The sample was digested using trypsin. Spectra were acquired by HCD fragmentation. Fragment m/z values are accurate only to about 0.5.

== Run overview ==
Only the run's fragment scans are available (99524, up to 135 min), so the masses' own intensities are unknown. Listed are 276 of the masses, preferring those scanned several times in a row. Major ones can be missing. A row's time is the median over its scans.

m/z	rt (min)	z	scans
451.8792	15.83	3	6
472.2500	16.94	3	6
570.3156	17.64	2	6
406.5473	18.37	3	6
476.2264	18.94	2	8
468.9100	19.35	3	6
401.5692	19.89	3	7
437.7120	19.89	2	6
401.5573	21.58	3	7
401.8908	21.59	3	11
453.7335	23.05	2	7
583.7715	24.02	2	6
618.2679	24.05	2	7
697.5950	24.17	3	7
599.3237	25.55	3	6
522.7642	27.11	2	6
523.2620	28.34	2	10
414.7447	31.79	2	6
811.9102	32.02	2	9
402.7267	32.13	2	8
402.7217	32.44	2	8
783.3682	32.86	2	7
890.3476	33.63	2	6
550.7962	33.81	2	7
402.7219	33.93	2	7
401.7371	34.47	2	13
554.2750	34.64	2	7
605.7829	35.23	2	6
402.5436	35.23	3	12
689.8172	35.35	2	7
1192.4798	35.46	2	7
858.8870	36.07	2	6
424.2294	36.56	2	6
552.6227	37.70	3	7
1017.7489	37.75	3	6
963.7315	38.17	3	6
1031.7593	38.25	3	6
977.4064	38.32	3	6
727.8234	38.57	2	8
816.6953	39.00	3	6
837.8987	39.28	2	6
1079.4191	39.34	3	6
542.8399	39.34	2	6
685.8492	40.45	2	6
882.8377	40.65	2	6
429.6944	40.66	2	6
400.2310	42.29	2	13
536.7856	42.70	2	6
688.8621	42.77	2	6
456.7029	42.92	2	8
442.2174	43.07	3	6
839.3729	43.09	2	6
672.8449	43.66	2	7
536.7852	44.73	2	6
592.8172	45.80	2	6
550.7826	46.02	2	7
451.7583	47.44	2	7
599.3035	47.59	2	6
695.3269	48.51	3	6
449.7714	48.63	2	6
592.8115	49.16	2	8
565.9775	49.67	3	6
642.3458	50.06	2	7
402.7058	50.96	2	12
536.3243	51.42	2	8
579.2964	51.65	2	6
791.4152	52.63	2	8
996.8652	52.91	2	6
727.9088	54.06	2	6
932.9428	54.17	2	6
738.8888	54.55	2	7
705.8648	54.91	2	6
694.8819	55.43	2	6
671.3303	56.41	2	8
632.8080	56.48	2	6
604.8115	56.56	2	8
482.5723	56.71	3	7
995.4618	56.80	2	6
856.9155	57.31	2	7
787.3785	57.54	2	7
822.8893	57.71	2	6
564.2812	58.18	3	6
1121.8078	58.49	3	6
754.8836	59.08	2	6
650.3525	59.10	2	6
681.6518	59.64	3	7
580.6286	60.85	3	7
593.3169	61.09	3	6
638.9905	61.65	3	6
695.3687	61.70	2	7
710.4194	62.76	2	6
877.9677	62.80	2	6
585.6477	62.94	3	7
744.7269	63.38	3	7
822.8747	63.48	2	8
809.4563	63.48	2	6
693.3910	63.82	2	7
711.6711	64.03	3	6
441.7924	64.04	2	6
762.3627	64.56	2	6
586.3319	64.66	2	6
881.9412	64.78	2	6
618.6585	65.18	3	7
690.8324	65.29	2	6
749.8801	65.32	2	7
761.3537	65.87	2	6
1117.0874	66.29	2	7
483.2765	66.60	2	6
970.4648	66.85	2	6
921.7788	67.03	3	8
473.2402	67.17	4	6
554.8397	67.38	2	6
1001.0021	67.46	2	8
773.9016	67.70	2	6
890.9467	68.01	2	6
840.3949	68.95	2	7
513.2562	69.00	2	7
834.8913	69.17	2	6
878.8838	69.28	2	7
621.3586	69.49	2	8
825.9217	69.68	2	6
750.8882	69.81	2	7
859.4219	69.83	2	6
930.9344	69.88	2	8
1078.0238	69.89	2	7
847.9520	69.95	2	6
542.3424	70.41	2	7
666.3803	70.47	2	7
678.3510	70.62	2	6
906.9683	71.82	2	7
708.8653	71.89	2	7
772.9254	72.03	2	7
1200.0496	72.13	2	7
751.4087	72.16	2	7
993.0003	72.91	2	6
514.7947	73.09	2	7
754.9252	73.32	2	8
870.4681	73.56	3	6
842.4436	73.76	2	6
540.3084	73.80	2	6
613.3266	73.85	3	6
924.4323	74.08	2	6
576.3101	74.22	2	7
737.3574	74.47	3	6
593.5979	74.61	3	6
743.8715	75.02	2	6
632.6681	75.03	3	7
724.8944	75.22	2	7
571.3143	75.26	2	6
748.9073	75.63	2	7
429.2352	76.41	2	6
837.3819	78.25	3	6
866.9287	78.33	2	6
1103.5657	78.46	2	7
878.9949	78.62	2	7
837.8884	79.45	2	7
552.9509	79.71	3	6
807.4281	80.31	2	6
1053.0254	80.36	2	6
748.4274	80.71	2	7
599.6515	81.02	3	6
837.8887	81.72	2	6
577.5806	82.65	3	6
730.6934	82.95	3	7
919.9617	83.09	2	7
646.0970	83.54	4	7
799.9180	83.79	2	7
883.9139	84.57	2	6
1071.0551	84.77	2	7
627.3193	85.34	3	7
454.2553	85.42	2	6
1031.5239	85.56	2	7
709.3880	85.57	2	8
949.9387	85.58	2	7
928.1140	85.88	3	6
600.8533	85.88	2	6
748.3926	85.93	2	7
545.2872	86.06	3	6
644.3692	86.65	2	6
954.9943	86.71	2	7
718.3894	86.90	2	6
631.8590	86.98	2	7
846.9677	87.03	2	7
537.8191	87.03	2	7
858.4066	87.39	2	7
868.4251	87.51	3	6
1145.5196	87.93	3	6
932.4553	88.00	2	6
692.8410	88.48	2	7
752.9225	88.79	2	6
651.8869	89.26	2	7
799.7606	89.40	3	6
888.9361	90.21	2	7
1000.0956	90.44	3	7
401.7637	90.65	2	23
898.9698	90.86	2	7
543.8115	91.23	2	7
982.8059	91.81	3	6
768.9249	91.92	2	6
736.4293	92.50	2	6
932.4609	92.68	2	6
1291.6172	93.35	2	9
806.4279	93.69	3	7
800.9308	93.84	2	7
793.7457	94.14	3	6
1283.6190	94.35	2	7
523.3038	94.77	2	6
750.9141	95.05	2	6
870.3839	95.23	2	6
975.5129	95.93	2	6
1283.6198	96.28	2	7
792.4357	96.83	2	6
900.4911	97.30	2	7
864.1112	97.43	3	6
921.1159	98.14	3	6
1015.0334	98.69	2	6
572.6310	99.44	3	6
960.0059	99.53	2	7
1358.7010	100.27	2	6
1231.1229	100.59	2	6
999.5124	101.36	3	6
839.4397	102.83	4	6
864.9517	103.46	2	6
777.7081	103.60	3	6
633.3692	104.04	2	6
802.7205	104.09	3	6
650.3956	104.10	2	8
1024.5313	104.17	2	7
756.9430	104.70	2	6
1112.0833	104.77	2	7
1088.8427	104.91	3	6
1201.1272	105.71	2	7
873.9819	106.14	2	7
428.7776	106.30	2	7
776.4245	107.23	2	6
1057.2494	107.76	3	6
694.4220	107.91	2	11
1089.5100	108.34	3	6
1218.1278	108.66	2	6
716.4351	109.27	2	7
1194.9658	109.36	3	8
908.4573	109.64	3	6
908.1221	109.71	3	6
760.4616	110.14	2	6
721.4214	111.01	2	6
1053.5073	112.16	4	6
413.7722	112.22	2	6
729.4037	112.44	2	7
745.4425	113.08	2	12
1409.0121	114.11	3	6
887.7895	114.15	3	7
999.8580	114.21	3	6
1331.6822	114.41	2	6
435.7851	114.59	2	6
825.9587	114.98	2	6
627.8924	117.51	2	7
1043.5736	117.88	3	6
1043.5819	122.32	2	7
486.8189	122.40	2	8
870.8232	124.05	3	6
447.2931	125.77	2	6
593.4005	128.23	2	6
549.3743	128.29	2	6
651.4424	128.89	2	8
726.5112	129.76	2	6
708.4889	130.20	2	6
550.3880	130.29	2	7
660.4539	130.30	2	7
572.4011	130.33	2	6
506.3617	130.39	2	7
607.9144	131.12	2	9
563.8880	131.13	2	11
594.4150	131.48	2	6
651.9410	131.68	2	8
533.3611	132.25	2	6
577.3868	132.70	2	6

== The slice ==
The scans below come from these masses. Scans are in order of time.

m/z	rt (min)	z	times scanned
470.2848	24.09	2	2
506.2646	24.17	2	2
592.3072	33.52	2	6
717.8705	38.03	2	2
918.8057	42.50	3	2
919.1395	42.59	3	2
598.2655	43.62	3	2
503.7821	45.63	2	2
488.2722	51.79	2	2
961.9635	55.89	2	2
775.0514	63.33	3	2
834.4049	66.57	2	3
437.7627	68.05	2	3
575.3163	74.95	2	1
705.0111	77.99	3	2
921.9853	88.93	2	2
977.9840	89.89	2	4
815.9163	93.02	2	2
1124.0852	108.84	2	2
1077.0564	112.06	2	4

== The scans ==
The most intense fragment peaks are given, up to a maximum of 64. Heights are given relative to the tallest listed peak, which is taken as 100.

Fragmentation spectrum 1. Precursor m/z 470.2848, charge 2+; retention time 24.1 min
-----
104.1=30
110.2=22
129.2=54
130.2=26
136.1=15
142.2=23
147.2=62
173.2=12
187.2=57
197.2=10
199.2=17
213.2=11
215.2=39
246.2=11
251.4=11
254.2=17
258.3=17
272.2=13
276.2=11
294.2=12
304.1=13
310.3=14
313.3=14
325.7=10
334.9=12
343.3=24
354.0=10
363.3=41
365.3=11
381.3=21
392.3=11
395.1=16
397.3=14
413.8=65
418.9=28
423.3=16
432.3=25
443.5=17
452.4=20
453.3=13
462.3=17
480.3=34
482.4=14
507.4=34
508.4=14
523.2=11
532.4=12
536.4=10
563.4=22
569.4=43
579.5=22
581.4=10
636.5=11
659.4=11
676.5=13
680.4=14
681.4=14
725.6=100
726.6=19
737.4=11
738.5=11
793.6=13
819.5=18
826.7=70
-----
Ions assigned: y1 = 147.2; y2 = 246.2; y4 = 432.3; y5 = 569.4; y6++ = 334.9; y7 = 725.6; y7++ = 363.3; y8 = 826.7; y8++ = 413.8; b2 = 215.2; b3 = 272.2; b8 = 793.6; y1-H2O = 129.2; b2-H2O = 197.2; b3-H2O = 254.2; b7-H2O = 676.5; a2 = 187.2; Imm-H = 110.2; y7 isotope = 726.6
Potential peptides:
#1 LTGVHSVVK (firm, 99%)

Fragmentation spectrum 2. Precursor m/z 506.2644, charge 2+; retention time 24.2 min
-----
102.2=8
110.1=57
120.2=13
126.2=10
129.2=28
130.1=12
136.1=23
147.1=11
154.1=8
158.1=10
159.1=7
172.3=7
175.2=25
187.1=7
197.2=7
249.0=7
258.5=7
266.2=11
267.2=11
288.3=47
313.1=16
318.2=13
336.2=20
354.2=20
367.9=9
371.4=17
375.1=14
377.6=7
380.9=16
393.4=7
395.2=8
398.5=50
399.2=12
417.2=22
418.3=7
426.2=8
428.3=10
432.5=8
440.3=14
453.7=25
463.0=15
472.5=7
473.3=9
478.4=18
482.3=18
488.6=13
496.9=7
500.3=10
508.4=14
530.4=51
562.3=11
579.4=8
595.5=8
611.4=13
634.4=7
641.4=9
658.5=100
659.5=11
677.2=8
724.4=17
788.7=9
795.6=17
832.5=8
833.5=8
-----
Ions assigned: y1 = 175.2; y2 = 288.3; y3 = 417.2; y4 = 530.4; y5 = 658.5; y6 = 795.6; y6++ = 398.5; y7++ = 463.0; b3 = 354.2; b4 = 482.3; b5 = 595.5; b6 = 724.4; y1-NH3 = 158.1; y5-NH3 = 641.4; b3-H2O = 336.2; Imm-H = 110.1; y3 isotope = 418.3; y5 isotope = 659.5
Potential peptides:
#1 SEHQLEIR (firm, 99%)

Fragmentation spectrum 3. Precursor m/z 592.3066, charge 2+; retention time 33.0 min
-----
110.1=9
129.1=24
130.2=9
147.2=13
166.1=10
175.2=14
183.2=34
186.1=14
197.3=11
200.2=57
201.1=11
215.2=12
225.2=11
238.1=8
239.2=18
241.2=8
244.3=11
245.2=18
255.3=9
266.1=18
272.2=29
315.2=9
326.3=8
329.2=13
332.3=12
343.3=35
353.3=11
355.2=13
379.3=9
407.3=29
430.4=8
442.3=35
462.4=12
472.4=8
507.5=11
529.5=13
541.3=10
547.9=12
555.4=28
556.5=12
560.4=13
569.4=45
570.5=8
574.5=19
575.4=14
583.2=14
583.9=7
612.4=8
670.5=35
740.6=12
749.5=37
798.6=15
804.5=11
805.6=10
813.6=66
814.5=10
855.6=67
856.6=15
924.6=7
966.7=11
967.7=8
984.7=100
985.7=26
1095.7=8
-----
Ions assigned: y1 = 175.2; y2 = 272.2; y3 = 343.3; y4 = 442.3; y5 = 555.4; y6 = 670.5; y7 = 798.6; y8 = 855.6; y9 = 984.7; b2 = 200.2; b3 = 329.2; y2-NH3 = 255.3; y3-NH3 = 326.3; y10-NH3 = 1095.7; b2-NH3 = 183.2; b6-NH3 = 612.4; y5 isotope = 556.5; y8 isotope = 856.6; y9 isotope = 985.7
Potential peptides:
#1 AQEGQDIVAPR (firm, 99%)

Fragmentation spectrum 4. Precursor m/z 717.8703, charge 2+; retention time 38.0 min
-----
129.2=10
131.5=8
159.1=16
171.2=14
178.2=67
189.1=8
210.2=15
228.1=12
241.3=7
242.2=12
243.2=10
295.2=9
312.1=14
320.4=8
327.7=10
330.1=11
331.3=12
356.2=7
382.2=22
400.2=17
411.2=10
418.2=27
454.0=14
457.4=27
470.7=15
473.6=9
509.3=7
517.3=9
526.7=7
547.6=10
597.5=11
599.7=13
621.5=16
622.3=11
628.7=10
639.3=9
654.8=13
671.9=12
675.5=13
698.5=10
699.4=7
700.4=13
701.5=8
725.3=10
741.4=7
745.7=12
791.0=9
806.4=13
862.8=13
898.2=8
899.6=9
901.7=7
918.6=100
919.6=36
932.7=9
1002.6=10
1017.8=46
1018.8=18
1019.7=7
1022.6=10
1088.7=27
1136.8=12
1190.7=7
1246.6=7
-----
Ions assigned: y3 = 411.2; y5 = 597.5; y6 = 698.5; y8 = 918.6; y9 = 1017.8; y9++ = 509.3; y10 = 1088.7; b2 = 159.1; b5 = 418.2; b6 = 517.3; b3-H2O = 228.1; b5-H2O = 400.2; y8 isotope = 919.6; y9 isotope = 1018.8
Potential peptides:
#1 SASTAVGYTSVHVR (firm, 98%)

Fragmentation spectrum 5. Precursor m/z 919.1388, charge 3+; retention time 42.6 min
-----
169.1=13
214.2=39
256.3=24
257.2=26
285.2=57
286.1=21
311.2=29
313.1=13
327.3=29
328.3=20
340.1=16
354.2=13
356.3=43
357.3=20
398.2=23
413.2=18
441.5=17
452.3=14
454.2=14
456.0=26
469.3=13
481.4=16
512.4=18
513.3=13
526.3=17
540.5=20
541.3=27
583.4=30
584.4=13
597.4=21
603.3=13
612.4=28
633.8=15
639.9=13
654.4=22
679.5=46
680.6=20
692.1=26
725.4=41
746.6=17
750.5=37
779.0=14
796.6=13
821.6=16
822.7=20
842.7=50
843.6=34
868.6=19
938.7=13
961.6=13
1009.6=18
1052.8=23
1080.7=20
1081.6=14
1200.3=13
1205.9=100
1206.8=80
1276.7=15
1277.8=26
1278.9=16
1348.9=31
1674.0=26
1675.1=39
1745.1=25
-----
Ions assigned: no assignments
Potential peptides: unknown

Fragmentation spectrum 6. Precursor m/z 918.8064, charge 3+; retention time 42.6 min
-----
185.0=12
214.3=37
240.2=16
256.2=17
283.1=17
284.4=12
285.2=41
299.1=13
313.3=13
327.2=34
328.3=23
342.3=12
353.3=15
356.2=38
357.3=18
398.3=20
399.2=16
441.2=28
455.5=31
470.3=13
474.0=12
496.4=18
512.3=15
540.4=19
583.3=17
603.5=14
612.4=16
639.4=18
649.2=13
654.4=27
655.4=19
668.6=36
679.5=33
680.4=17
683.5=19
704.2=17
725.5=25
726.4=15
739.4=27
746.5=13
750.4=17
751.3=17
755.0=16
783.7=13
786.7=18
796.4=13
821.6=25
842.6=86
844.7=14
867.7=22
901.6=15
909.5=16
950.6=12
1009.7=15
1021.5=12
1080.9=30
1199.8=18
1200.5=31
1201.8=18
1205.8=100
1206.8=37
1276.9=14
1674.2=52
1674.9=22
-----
Ions assigned: no assignments
Potential peptides: not identified

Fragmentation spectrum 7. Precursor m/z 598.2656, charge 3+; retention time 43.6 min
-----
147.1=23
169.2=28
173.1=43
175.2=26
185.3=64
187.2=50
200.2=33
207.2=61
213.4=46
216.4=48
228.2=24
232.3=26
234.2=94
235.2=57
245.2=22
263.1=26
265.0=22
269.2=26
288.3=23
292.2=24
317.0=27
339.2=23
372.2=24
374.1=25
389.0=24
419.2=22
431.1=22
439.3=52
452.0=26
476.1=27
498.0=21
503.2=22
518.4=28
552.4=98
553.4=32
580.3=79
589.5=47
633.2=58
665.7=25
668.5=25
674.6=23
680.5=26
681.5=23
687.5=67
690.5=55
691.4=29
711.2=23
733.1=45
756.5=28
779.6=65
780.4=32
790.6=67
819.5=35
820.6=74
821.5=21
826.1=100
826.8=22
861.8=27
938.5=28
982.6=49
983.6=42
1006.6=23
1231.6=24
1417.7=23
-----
Ions assigned: y1 = 147.1; y2 = 234.2; y3++ = 175.2; y6 = 680.5; y9 = 1006.6; y11++ = 633.2; y12++ = 668.5; y13++ = 733.1; y14++ = 790.6; y15++ = 826.1; y16++ = 861.8; b13++ = 665.7
Potential peptides:
#1 AAADEAEEAVRSEDDSK (firm, 99%)

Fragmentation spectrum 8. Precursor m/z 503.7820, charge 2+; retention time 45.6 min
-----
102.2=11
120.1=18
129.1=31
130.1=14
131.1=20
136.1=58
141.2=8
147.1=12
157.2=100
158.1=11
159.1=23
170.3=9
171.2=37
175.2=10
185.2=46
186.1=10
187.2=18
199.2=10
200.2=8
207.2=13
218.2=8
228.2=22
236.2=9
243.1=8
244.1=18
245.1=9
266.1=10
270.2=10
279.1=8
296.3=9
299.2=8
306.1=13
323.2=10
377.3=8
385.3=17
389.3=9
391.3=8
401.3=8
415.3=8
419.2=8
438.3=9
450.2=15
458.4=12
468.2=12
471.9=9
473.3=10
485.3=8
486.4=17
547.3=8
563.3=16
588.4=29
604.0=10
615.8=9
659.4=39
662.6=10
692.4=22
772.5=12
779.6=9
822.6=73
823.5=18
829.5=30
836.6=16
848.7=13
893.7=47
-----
Ions assigned: y1 = 147.1; y3 = 389.3; y5 = 588.4; y6 = 659.4; y7 = 822.6; b2 = 185.2; b4 = 419.2; y1-H2O = 129.1; b4-H2O = 401.3; a2 = 157.2; Imm-Y = 136.1; y7 isotope = 823.5
Potential peptides:
#1 ALYAAQLEK (firm, 99%)

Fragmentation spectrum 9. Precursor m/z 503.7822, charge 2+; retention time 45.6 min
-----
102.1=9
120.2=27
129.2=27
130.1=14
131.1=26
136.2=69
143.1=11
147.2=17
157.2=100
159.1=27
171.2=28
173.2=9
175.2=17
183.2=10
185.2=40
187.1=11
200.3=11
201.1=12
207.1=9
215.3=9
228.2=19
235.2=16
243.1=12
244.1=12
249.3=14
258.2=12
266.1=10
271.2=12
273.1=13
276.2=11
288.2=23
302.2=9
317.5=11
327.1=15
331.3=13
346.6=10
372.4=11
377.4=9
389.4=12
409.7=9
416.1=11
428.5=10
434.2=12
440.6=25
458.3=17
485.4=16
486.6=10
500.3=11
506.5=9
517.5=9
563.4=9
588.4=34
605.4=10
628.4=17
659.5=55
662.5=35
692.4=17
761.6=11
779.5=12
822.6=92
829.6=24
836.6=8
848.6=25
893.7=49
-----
Same precursor as scan 8 and at about the same time. The peaks in common include scan 8's b2, y1, y3, y5, y6 and y7.
Ions assigned: y1 = 147.2; y2 = 276.2; y3 = 389.4; y4 = 517.5; y5 = 588.4; y6 = 659.5; y7 = 822.6; b2 = 185.2; y1-H2O = 129.2; a2 = 157.2; Imm-Y = 136.2
Potential peptides:
#1 ALYAAQLEK (firm, 99%)

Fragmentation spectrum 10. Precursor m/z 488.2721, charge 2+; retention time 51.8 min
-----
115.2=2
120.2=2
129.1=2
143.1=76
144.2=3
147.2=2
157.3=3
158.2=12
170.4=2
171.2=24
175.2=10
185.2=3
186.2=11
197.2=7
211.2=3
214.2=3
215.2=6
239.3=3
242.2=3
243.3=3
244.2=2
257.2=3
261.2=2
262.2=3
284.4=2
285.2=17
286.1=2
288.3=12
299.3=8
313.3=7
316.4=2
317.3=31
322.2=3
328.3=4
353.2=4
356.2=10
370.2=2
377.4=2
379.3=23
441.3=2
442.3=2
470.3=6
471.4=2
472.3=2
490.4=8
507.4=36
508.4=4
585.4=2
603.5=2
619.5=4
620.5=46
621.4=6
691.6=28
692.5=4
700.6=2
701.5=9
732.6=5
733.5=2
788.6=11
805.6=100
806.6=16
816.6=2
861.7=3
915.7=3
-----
Ions assigned: y1 = 175.2; y2 = 322.2; y3 = 379.3; y4 = 507.4; y5 = 620.5; y6 = 691.6; y7 = 805.6; b2 = 171.2; b3 = 285.2; b4 = 356.2; y1-NH3 = 158.2; y4-NH3 = 490.4; y5-NH3 = 603.5; y7-NH3 = 788.6; a2 = 143.1; a3 = 257.2; a4 = 328.3; a5 = 441.3; Imm-F = 120.2; y4 isotope = 508.4; y5 isotope = 621.4; y6 isotope = 692.5; y7 isotope = 806.6
Potential peptides:
#1 AVNALQGFR (firm, 99%)

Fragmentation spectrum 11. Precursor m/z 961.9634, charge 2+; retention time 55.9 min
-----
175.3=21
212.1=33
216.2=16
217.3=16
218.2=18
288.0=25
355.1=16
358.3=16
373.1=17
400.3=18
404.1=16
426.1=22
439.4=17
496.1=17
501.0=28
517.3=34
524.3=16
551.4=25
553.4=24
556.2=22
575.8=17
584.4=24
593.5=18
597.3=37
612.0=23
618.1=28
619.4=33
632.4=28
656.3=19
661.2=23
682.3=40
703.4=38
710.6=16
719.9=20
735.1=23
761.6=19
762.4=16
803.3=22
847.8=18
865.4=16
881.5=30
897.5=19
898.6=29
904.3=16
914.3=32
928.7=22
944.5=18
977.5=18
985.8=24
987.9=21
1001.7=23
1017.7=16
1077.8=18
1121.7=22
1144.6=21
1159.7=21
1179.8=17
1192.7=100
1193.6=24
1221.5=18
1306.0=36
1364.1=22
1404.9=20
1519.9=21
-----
Ions assigned: y1 = 175.3; y5 = 661.2; y10 = 1121.7; y11 = 1192.7; y11++ = 597.3; y12 = 1306.0; y13 = 1404.9; b7 = 618.1; y3-H2O = 400.3; b13-NH3 = 1144.6; y11 isotope = 1193.6
Potential peptides:
#1 GGADFAVLASANSTENKDR (good, 90%)

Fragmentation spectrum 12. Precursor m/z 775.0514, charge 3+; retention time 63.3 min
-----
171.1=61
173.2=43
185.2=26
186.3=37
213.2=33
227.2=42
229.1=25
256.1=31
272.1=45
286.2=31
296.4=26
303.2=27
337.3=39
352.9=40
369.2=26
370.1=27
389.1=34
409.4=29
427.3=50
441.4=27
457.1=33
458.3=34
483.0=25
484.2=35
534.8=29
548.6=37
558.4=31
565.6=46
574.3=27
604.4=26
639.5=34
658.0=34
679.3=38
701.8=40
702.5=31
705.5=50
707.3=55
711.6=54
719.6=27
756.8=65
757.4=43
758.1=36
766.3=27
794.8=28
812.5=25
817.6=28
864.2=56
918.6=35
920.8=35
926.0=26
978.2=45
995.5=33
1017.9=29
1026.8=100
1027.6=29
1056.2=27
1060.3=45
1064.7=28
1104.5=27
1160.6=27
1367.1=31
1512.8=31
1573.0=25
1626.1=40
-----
Ions assigned: y3 = 303.2; y14 = 1512.8; y14++ = 756.8; y16++ = 864.2; y17++ = 920.8; y18++ = 978.2; y19++ = 1026.8; b2 = 171.1; b3 = 272.1; b4 = 369.2; b4++ = 185.2; b5 = 484.2; b14++ = 679.3; b20++ = 1060.3; b16-H2O++ = 812.5; y19-H2O++ or y19-NH3++ = 1017.9
Potential peptides:
#1 VATPDLTLTGGQSDERDTYVGK (good, 90%)

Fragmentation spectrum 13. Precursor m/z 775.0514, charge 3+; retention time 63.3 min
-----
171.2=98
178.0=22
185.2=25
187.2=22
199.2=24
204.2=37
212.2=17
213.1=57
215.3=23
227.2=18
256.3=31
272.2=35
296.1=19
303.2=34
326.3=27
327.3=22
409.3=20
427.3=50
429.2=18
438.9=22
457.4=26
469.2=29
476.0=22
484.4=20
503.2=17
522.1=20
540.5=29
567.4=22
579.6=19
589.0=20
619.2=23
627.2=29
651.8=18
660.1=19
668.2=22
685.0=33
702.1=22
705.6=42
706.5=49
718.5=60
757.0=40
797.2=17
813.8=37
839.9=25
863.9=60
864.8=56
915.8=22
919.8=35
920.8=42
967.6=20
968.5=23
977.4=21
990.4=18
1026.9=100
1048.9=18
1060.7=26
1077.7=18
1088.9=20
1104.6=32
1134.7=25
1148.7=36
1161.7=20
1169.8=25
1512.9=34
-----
The same precursor as scan 12 and at about the same time. The peaks in common include that scan's b4++, b20++, y3, y14, y14++, y16++, y17++ and y19++.
Ions assigned: y2 = 204.2; y3 = 303.2; y5 = 567.4; y8 = 967.6; y13++ = 706.5; y14 = 1512.9; y14++ = 757.0; y15++ = 813.8; y16++ = 863.9; y17++ = 920.8; y19++ = 1026.9; y19+++ = 685.0; y20+++ = 718.5; b2 = 171.2; b3 = 272.2; b4++ = 185.2; b20++ = 1060.7; b21++ = 1088.9; y2-NH3 = 187.2; y8++ or b5 = 484.4
Potential peptides:
#1 VATPDLTLTGGQSDERDTYVGK (firm, 99%)

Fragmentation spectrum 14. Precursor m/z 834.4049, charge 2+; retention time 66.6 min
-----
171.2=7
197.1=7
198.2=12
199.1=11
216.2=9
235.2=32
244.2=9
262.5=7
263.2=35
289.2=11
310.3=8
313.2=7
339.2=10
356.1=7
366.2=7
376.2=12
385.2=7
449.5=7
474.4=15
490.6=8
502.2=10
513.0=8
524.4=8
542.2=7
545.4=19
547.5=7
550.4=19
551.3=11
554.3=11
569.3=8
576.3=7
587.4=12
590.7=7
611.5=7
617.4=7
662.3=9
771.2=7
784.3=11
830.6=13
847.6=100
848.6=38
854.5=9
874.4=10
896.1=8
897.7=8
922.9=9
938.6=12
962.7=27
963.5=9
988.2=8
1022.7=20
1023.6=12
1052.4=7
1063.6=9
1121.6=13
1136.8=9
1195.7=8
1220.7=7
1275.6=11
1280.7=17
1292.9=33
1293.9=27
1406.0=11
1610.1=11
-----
Ions assigned: y2 = 289.2; y4 = 550.4; y7 = 847.6; y8 = 962.7; y9 = 1063.6; y11 = 1292.9; y12 = 1406.0; b2 = 263.2; b3 = 376.2; y7-NH3 = 830.6; y11-NH3 = 1275.6; b5-H2O = 587.4; a2 = 235.2; y7 isotope = 848.6; y8 isotope = 963.5; y11 isotope = 1293.9
Potential peptides:
#1 VYIDNTDPTVNFNR (firm, 99%)

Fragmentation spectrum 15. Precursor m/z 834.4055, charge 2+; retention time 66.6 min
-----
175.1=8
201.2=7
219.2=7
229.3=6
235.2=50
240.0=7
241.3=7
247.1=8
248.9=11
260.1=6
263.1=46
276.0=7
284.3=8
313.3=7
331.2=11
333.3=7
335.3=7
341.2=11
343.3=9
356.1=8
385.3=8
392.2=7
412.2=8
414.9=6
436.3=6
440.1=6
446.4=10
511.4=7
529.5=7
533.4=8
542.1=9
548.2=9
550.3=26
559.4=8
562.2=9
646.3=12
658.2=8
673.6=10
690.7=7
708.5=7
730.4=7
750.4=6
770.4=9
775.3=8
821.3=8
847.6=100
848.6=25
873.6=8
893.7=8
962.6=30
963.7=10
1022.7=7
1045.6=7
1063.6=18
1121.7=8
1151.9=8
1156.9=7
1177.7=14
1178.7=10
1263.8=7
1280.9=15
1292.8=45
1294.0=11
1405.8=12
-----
The same precursor as scan 14 and at about the same time. Shared peaks include that scan's b2, y4, y7, y8, y9, y11 and y12.
Ions assigned: y1 = 175.1; y3 = 436.3; y4 = 550.3; y6 = 750.4; y7 = 847.6; y8 = 962.6; y9 = 1063.6; y10 = 1177.7; y11 = 1292.8; y12 = 1405.8; b2 = 263.1; b7 = 821.3; y4-NH3 = 533.4; y9-H2O = 1045.6; a2 = 235.2; y7 isotope = 848.6; y8 isotope = 963.7; y10 isotope = 1178.7; y11 isotope = 1294.0
Potential peptides:
#1 VYIDNTDPTVNFNR (firm, 99%)

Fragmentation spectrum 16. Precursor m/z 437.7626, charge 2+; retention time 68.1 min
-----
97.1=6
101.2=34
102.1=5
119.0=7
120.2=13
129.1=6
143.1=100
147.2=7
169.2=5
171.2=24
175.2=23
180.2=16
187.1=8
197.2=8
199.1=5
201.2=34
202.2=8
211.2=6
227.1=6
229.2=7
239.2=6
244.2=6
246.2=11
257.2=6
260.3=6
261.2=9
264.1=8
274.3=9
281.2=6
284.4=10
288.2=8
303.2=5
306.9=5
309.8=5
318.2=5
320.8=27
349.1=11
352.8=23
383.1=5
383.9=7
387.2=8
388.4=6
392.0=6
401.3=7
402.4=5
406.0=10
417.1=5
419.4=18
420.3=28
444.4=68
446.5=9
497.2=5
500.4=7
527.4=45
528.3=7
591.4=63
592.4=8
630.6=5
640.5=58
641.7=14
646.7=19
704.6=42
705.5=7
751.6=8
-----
Ions assigned: y1 = 175.2; y2 = 274.3; y4 = 444.4; y5 = 591.4; y6 = 704.6; y6++ = 352.8; b2 = 171.2; b3 = 284.4; a2 = 143.1; y5 isotope = 592.4; y6 isotope = 705.5
Potential peptides:
#1 GILM[Oxidation]GLVR (firm, 99%)

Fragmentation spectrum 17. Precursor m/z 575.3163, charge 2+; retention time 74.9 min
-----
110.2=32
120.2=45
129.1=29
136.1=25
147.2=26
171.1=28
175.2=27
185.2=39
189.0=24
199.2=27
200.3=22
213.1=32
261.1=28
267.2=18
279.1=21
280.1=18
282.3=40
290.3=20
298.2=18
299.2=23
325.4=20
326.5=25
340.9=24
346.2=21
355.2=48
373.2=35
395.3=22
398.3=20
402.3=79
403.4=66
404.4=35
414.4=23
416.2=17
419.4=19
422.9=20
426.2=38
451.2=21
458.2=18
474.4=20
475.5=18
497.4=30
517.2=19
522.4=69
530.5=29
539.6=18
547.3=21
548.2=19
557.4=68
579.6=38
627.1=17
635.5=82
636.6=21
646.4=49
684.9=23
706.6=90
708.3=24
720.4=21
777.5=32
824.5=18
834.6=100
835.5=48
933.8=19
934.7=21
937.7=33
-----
Ions assigned: y1 = 175.2; y4 = 522.4; y5 = 635.5; y6 = 706.6; y7 = 777.5; y8 = 834.6; y9 = 933.8; b4 = 373.2; b2-H2O = 199.2; b3-H2O = 298.2; b6-H2O = 497.4; Imm-Y = 136.1; y5 isotope = 636.6; y8 isotope = 835.5
Potential peptides:
#1 ESVGAAIAYLR (firm, 99%)

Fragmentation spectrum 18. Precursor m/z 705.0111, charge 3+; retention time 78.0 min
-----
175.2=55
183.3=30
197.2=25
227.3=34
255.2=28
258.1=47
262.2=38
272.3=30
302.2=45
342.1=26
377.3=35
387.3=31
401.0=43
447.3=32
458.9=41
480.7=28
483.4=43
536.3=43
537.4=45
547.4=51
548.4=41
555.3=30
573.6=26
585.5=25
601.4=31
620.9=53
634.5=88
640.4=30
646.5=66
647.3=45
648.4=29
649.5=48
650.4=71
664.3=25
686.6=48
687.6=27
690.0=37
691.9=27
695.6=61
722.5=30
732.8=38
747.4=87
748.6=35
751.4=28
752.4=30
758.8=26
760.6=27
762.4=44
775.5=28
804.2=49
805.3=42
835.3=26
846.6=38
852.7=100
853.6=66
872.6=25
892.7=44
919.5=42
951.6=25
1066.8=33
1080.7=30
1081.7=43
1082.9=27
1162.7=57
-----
Ions assigned: y3++ = 183.3; y5 = 537.4; y6 = 650.4; y7 = 751.4; y8 = 852.7; y9 = 951.6; y10 = 1066.8; b5 = 634.5; b6 = 747.4; b8 = 919.5; b10 = 1162.7; b13++ = 732.8; b6 isotope = 748.6; y8 isotope = 853.6
Potential peptides:
#1 RAQYDLGDQDVTTIGDFAK (firm, 99%)

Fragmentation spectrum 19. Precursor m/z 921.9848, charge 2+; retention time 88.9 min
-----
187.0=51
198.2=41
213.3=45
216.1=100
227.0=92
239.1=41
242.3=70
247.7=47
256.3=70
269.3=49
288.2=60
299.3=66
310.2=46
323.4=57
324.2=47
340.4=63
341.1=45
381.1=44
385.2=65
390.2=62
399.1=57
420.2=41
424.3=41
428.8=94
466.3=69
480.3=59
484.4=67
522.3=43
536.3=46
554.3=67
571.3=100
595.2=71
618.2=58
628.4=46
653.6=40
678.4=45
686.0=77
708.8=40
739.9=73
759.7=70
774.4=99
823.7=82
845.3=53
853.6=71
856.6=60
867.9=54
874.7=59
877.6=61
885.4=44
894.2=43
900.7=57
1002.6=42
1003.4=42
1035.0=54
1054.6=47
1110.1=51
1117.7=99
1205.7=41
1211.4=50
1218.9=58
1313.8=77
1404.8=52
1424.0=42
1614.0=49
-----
Ions assigned: y2 = 288.2; y5 = 571.3; y9 = 1002.6; y10 = 1117.7; y13 = 1404.8; b2 = 227.0; b3 = 340.4; b5 = 554.3; b5-H2O = 536.3
Potential peptides:
#1 LLIVDATDM[Oxidation]GLNPGEIR (firm, 99%)

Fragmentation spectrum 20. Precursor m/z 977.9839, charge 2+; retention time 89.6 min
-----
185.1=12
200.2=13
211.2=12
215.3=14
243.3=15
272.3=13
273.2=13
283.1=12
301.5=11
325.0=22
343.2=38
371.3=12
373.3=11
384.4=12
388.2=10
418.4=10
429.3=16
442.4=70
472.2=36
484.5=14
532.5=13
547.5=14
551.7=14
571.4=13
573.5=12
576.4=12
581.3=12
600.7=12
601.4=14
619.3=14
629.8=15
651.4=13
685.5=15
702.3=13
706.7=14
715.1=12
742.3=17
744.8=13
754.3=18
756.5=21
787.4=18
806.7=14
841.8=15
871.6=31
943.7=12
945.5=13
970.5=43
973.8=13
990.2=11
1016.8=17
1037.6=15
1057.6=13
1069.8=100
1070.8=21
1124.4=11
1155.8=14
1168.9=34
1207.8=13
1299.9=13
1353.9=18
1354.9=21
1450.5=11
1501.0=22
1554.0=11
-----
Ions assigned: y4 = 442.4; y7 = 685.5; y8 = 756.5; y9 = 871.6; y10 = 970.5; y11 = 1069.8; y12 = 1168.9; y13 = 1354.9; b5 = 601.4; b6 = 787.4; y2-NH3 = 215.3; y11 isotope = 1070.8
Potential peptides:
#1 NDEQNWVVVDASGVPLGR (good, 90%)

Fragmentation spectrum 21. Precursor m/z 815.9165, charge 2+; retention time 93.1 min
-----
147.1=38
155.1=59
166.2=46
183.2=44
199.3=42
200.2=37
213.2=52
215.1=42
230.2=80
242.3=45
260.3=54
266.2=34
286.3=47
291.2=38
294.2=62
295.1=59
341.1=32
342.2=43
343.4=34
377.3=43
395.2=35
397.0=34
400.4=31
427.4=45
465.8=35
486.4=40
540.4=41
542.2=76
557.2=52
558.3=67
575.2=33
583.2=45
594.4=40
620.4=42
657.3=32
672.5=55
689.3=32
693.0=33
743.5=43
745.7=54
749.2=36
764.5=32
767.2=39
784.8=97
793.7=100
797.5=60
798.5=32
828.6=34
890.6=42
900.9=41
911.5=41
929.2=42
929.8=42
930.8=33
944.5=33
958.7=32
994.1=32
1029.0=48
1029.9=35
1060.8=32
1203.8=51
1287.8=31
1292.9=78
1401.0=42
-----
Ions assigned: y1 = 147.1; b6 = 575.2; b7 = 689.3
Potential peptides:
#1 YGLIGANGSGKSTFMK (good, 90%)

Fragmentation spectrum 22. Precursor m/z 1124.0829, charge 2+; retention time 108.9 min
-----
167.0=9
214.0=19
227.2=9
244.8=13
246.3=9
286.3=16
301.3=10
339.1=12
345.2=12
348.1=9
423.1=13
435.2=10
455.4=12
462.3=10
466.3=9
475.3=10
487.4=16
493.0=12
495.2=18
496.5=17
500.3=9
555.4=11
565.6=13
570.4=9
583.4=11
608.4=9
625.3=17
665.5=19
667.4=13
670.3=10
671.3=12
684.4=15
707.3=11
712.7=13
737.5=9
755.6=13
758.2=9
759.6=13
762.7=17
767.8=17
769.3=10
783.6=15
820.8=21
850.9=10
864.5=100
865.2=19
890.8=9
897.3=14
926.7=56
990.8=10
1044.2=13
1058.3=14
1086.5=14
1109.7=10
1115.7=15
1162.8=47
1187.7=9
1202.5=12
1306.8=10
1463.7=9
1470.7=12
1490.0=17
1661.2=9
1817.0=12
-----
Ions assigned: y2 = 246.3; y3 = 345.2; y6 = 707.3; y7 = 820.8; y9 = 990.8; y11 = 1162.8; b3 = 286.3; y4-NH3 = 475.3; b7-H2O = 665.5
Potential peptides:
#1 TAIANDPSSEVTAGLINTFVAR (fair, 70%)

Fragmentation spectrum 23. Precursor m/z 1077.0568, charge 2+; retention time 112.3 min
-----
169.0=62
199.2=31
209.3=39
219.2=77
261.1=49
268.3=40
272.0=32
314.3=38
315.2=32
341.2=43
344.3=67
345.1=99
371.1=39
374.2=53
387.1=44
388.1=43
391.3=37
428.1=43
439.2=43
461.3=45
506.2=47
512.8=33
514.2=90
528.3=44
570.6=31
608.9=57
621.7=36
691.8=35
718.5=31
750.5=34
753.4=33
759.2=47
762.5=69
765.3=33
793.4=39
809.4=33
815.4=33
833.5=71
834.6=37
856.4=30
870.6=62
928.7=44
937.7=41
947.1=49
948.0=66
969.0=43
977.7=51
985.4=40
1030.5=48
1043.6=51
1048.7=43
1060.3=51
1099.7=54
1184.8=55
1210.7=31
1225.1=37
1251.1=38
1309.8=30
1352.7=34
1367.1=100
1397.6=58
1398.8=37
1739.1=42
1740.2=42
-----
Ions assigned: y2 = 261.1; y3 = 374.2; y7 = 762.5; y8 = 833.5; y12 = 1309.8; y17 = 1739.1; b3 = 344.3; a2 = 219.2; y8 isotope = 834.6; y17 isotope = 1740.2
Potential peptides:
#1 VFPAPGAGFTFDIAAPYGLNK (good, 90%)

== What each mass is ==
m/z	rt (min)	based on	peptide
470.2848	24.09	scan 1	LTGVHSVVK
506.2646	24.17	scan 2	SEHQLEIR
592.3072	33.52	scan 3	AQEGQDIVAPR
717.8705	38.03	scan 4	SASTAVGYTSVHVR
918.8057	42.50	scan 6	unknown
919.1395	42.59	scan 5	unknown
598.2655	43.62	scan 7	AAADEAEEAVRSEDDSK
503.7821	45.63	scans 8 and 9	ALYAAQLEK
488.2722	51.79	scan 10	AVNALQGFR
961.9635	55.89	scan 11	GGADFAVLASANSTENKDR
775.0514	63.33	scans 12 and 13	VATPDLTLTGGQSDERDTYVGK
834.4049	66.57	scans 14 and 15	VYIDNTDPTVNFNR
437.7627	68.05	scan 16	GILM[Oxidation]GLVR
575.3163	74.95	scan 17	ESVGAAIAYLR
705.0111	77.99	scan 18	RAQYDLGDQDVTTIGDFAK
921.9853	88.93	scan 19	LLIVDATDM[Oxidation]GLNPGEIR
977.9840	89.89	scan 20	NDEQNWVVVDASGVPLGR
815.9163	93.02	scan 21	YGLIGANGSGKSTFMK
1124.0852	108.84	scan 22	TAIANDPSSEVTAGLINTFVAR (uncertain)
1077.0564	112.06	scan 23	VFPAPGAGFTFDIAAPYGLNK